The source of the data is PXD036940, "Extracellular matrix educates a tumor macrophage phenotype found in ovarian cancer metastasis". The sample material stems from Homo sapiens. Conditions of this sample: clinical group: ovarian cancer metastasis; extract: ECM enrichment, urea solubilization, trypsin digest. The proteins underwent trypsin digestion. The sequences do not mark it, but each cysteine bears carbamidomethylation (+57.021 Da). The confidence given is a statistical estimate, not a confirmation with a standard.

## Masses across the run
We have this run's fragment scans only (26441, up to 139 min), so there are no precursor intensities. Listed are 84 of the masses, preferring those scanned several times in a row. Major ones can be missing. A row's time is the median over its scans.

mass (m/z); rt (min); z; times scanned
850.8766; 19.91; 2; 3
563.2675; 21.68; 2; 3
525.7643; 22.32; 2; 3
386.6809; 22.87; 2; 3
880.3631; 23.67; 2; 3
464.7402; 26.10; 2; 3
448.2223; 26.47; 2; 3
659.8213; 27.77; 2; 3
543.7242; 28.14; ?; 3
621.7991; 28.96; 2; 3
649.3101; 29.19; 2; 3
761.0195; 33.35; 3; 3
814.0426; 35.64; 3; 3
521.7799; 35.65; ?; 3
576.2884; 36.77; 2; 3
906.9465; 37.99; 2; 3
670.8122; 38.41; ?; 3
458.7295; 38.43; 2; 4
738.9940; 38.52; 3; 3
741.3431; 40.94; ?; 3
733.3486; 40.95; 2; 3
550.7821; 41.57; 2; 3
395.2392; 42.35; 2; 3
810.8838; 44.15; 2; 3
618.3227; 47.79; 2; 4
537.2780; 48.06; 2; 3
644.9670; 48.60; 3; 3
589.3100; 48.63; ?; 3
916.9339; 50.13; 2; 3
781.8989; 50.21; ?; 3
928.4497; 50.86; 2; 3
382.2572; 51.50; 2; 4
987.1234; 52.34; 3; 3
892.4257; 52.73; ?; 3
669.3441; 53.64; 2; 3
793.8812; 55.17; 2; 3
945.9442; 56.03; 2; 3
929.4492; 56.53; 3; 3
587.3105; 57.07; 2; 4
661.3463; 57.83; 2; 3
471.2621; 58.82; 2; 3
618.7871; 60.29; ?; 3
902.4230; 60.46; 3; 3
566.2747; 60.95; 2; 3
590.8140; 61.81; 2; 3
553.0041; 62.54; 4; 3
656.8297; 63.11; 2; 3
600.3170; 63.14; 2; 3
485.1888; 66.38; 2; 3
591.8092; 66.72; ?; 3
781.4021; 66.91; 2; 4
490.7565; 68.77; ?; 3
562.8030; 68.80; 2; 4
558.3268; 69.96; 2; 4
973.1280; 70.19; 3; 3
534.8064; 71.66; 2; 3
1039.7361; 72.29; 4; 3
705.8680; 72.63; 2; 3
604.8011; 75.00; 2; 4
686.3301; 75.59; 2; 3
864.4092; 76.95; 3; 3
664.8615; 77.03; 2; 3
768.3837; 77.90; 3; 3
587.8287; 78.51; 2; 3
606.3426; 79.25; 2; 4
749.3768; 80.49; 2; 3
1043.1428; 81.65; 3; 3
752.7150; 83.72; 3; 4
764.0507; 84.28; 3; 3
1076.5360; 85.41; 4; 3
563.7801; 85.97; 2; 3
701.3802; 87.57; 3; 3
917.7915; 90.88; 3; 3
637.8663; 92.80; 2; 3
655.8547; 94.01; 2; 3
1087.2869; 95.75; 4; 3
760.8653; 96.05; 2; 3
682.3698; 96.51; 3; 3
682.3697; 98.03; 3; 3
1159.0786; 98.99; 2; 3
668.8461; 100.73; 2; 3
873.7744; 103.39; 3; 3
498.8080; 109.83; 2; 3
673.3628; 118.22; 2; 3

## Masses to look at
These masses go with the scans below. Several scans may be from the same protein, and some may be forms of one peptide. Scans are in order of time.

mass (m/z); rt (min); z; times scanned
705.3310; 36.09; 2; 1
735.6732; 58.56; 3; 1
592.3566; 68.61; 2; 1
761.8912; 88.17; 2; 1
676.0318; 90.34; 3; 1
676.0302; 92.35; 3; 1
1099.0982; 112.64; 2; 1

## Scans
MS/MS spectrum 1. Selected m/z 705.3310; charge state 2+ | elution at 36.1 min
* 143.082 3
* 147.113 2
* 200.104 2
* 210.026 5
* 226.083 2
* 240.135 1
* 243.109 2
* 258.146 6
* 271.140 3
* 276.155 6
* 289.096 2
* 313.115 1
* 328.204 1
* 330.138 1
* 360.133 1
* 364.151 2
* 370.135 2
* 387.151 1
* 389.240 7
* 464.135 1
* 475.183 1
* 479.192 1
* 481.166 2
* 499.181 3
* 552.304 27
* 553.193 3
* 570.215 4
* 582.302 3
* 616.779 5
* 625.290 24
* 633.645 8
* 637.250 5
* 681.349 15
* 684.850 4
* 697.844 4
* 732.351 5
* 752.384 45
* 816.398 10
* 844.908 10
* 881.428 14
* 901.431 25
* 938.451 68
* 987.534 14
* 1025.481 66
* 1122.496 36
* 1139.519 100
ID: AAQNSGEAEYIEK
Match probability: 99%
Other candidates: none
Source protein: Laminin subunit beta-1 (LAMB1, P07942)
Peak identities: y1 at 147.113 | y2 at 276.155 | y3 at 389.240 | y4 at 552.304 | y5 at 681.349 | y6 at 752.384 | y7 at 881.428 | y8 at 938.451 | y9 at 1025.481 | y10 at 1139.519 | b2 at 143.082 | b3 at 271.140 | y2-H2O at 258.146 | y10-NH3 at 1122.496 | y11-H2O²⁺ at 625.290 | internal AQ at 200.104 | internal QN at 243.109 | internal AEY at 364.151 | internal GEAE at 387.151

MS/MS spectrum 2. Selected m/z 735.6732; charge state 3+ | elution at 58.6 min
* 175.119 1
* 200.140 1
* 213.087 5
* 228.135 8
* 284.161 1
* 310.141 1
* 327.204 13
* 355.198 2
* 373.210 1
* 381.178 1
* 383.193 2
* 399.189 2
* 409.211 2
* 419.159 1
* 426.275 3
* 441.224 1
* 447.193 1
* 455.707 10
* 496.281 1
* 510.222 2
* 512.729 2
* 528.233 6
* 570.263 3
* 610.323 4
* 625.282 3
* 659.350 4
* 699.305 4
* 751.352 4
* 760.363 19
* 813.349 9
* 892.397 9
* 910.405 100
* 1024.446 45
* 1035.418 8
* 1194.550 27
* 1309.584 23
ID: ASPDVSEPIDGLNPNEEEHR
Match probability: 99%
Other candidates: none
Source protein: Platelet glycoprotein 4 (CD36, P16671)
Peak identities: y1 at 175.119 | y3 at 441.224 | y4 at 570.263 | y5 at 699.305 | y6 at 813.349 | y7 at 910.405 | y7²⁺ at 455.707 | y8 at 1024.446 | y8²⁺ at 512.729 | y10 at 1194.550 | y11 at 1309.584 | y13²⁺ at 760.363 | y7-H2O at 892.397 | y7-NH3²⁺ at 447.193 | y13-H2O²⁺ at 751.352 | a3 at 228.135 | internal PD at 213.087 | internal PIDG at 383.193 | internal SPDV at 399.189 | internal PIDGL at 496.281 | internal PDVSE at 528.233 | internal PIDGLN at 610.323 | internal PDVSEP at 625.282

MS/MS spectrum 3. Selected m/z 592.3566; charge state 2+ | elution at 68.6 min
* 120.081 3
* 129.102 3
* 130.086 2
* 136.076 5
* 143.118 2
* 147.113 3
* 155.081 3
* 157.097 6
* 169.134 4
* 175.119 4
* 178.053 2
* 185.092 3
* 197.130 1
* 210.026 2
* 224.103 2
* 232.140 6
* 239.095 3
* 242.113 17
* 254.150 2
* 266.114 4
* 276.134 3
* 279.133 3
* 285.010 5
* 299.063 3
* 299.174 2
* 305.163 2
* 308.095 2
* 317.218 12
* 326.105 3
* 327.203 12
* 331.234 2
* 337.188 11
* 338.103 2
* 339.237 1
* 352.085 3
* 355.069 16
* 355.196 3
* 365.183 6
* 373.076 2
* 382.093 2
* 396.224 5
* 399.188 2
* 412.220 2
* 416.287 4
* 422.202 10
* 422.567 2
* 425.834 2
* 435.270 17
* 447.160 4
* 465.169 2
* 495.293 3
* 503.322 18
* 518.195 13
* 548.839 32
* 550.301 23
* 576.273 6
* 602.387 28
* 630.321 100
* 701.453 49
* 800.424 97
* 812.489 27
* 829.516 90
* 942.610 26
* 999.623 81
ID: SPGIQVVSVGIK
Match probability: 99%
Other candidates: none
Source protein: Collagen alpha-1(VI) chain (COL6A1, P12109)
Peak identities: y1 at 147.113 | y3 at 317.218 | y4 at 416.287 | y5 at 503.322 | y6 at 602.387 | y7 at 701.453 | y8 at 829.516 | y10 at 999.623 | y11²⁺ at 548.839 | b2 at 185.092 | b3 at 242.113 | b4 at 355.196 | y1-H2O at 129.102 | y1-NH3 at 130.086 | y8-NH3 at 812.489 | b3-H2O at 224.103 | b4-H2O at 337.188 | a2 at 157.097 | a4 at 327.203 | internal PG at 155.081 | internal GIQ at 299.174 | internal PGIQ at 396.224 | internal PGIQV at 495.293

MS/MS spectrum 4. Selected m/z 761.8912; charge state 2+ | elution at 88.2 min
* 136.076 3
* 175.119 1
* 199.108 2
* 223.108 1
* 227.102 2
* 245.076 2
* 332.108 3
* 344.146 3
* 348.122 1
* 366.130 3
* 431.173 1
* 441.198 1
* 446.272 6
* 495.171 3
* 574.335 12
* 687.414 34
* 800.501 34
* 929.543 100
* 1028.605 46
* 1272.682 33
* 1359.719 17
ID: YSDEVEIIQGLTR
Match probability: 99%
Other candidates: none
Source protein: Collagen alpha-1(VI) chain (COL6A1, P12109)
Peak identities: y1 at 175.119 | y4 at 446.272 | y5 at 574.335 | y6 at 687.414 | y7 at 800.501 | y8 at 929.543 | y9 at 1028.605 | y11 at 1272.682 | y12 at 1359.719 | b3 at 366.130 | b4 at 495.171 | b3-H2O at 348.122 | a2 at 223.108 | internal DE at 245.076 | internal SDE at 332.108 | internal DEV at 344.146 | immonium Y at 136.076

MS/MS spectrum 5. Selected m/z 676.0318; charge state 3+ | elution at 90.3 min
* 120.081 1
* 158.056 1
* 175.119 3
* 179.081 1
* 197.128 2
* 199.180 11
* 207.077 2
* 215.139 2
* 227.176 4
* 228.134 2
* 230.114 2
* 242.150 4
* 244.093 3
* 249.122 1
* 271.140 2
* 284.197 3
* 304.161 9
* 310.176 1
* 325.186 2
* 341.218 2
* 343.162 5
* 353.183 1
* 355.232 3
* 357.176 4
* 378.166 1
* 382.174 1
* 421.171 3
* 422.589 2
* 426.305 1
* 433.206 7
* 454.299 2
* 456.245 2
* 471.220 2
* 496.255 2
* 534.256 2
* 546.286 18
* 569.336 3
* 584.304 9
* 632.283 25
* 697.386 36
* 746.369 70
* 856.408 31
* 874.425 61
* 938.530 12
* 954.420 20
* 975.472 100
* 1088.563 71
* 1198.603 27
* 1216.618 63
ID: IIGAVDQIQLTQAQ[Deamidated]LEER
Match probability: 95%
Other candidates: none
Source protein: Caveolae-associated protein 1 (CAVIN1, Q6NZI2)
Peak identities: y1 at 175.119 | y2 at 304.161 | y3 at 433.206 | y4 at 546.286 | y6 at 746.369 | y7 at 874.425 | y8 at 975.472 | y9 at 1088.563 | y10 at 1216.618 | b2 at 227.176 | b3 at 284.197 | b4 at 355.232 | b5 at 454.299 | b6 at 569.336 | b7 at 697.386 | b9 at 938.530 | y7-H2O at 856.408 | y10-H2O at 1198.603 | a2 at 199.180 | a5 at 426.305 | internal LT-H2O at 197.128 | internal LT at 215.139 | internal GAV at 228.134 | internal TQ at 230.114 | internal QI at 242.150 | internal DQ at 244.093 | internal IGAV at 341.218 | internal VDQ at 343.162 | internal DQI at 357.176 | internal VDQI at 456.245

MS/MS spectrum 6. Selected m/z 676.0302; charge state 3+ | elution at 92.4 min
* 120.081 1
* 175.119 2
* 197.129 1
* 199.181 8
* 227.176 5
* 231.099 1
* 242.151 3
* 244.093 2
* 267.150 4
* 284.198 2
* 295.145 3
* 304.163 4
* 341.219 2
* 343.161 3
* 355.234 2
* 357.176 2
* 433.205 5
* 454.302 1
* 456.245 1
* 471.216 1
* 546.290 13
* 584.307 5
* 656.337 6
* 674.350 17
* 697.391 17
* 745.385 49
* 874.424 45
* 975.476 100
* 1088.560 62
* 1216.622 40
The same precursor as scan 5, but 2 min later. A modification may sit on another residue here, which would move the fragments between the two sites. The peaks in common include scan 5's y1, y2, y3, y4, y7, y8, y9 and y10.
ID: IIGAVDQIQLTQ[Deamidated]AQLEER
Match probability: 99%
Other candidates: none
Source protein: Caveolae-associated protein 1 (CAVIN1, Q6NZI2)
Peak identities: y1 at 175.119 | y2 at 304.163 | y3 at 433.205 | y4 at 546.290 | y5 at 674.350 | y6 at 745.385 | y7 at 874.424 | y8 at 975.476 | y9 at 1088.560 | y10 at 1216.622 | b2 at 227.176 | b3 at 284.198 | b4 at 355.234 | b5 at 454.302 | b7 at 697.391 | y5-H2O at 656.337 | a2 at 199.181 | internal TQ[Deamidated] at 231.099 | internal QI at 242.151 | internal DQ at 244.093 | internal IGAV at 341.219 | internal VDQ at 343.161 | internal DQI at 357.176 | internal VDQI at 456.245

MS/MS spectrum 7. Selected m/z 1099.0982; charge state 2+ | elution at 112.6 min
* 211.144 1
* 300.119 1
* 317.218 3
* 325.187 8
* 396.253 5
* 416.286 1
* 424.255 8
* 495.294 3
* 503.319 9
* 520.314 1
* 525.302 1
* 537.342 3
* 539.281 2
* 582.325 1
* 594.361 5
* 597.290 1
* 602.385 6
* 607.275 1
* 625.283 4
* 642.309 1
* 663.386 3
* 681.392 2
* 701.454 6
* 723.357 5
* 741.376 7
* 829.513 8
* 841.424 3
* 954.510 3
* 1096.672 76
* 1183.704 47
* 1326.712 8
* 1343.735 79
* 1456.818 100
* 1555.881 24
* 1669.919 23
Against scan 3, this peptide measures about 1013.48 Da heavier. Recurring here: scan 3's y3, y4, y5, y6, y7 and y8.
ID: DTTPLNVLCSPGIQVVSVGIK
Match probability: 99%
Other candidates: none
Source protein: Collagen alpha-1(VI) chain (COL6A1, P12109)
Peak identities: y3 at 317.218 | y4 at 416.286 | y5 at 503.319 | y6 at 602.385 | y7 at 701.454 | y8 at 829.513 | y11 at 1096.672 | y12 at 1183.704 | y13 at 1343.735 | y14 at 1456.818 | y15 at 1555.881 | y16 at 1669.919 | b6 at 642.309 | b7 at 741.376 | y13-NH3 at 1326.712 | b3-H2O at 300.119 | b6-NH3 at 625.283 | internal PL at 211.144 | internal PLN at 325.187 | internal PLNV at 424.255 | internal PGIQV at 495.294 | internal PLNVL at 537.342 | internal PGIQVV at 594.361

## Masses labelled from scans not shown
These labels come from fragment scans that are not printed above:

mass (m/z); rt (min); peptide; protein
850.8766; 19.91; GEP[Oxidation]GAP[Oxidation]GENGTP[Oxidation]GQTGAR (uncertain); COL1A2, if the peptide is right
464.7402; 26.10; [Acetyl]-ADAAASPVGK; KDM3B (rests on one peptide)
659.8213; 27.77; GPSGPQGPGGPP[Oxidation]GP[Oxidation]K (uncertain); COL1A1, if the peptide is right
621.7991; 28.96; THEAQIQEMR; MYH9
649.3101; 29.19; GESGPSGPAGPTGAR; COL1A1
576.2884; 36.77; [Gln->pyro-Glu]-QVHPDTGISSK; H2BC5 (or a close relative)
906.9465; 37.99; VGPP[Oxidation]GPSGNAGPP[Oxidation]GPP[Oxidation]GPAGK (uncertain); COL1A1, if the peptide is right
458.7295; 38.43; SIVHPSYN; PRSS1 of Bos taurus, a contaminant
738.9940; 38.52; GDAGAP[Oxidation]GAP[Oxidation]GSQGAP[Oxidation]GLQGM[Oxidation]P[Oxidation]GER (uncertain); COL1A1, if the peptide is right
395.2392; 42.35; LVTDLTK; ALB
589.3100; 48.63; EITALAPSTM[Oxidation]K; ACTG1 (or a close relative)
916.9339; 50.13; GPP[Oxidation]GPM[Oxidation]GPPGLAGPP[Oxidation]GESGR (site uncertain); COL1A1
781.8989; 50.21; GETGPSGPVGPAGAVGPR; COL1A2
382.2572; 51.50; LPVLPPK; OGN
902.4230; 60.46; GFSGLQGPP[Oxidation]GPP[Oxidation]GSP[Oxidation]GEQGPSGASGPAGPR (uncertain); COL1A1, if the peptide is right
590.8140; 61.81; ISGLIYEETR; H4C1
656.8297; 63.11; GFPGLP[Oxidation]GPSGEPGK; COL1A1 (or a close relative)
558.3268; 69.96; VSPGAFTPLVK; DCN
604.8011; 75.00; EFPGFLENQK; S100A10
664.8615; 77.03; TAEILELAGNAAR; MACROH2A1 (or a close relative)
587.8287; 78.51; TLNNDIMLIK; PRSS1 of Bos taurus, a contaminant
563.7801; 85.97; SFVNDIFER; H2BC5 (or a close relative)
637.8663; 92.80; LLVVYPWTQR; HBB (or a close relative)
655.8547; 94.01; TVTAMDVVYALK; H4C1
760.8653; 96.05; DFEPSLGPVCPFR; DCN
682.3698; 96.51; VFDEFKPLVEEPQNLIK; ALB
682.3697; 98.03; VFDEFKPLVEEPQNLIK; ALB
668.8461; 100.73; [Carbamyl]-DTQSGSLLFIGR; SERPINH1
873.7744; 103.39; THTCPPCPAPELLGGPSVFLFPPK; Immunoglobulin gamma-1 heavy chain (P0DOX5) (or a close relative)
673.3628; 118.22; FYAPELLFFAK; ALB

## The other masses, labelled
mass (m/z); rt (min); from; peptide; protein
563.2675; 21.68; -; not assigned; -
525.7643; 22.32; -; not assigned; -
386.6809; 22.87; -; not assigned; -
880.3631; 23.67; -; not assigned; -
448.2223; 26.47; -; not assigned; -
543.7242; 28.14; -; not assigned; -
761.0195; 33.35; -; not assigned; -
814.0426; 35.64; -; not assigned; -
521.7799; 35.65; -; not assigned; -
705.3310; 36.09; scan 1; AAQNSGEAEYIEK; LAMB1
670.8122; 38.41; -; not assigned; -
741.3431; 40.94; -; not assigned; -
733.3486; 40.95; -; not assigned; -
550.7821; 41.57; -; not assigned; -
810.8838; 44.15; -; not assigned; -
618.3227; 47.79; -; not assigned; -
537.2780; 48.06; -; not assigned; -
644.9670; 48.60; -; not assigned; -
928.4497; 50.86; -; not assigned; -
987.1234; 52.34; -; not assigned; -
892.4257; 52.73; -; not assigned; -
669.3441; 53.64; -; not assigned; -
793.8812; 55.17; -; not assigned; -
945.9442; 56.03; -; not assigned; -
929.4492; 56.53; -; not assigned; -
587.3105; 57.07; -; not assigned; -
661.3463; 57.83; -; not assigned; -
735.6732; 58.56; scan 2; ASPDVSEPIDGLNPNEEEHR; CD36
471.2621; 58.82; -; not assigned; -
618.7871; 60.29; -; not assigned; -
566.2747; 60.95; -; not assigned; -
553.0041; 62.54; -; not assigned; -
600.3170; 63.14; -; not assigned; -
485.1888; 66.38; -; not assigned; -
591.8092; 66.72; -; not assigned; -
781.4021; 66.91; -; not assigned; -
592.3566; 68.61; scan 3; SPGIQVVSVGIK; COL6A1
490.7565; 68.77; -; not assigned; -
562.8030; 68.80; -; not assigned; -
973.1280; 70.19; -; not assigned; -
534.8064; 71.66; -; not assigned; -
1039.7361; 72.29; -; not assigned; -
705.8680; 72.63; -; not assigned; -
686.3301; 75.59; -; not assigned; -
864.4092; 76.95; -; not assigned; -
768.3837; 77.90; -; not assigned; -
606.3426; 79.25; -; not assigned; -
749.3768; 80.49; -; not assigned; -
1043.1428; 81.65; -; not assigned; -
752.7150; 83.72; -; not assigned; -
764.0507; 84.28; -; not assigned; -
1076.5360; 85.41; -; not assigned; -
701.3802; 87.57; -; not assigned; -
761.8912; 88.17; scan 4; YSDEVEIIQGLTR; COL6A1
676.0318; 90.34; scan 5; IIGAVDQIQLTQAQ[Deamidated]LEER; CAVIN1
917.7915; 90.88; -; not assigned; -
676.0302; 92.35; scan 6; IIGAVDQIQLTQ[Deamidated]AQLEER; CAVIN1
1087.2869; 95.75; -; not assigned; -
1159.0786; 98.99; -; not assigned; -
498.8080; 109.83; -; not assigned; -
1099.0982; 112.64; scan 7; DTTPLNVLCSPGIQVVSVGIK; COL6A1

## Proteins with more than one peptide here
- Scans 3, 4 and 7: 3 peptides of Collagen alpha-1(VI) chain (COL6A1, P12109). These scans cover residues 93-105 and 737-757 of its 1028 residues.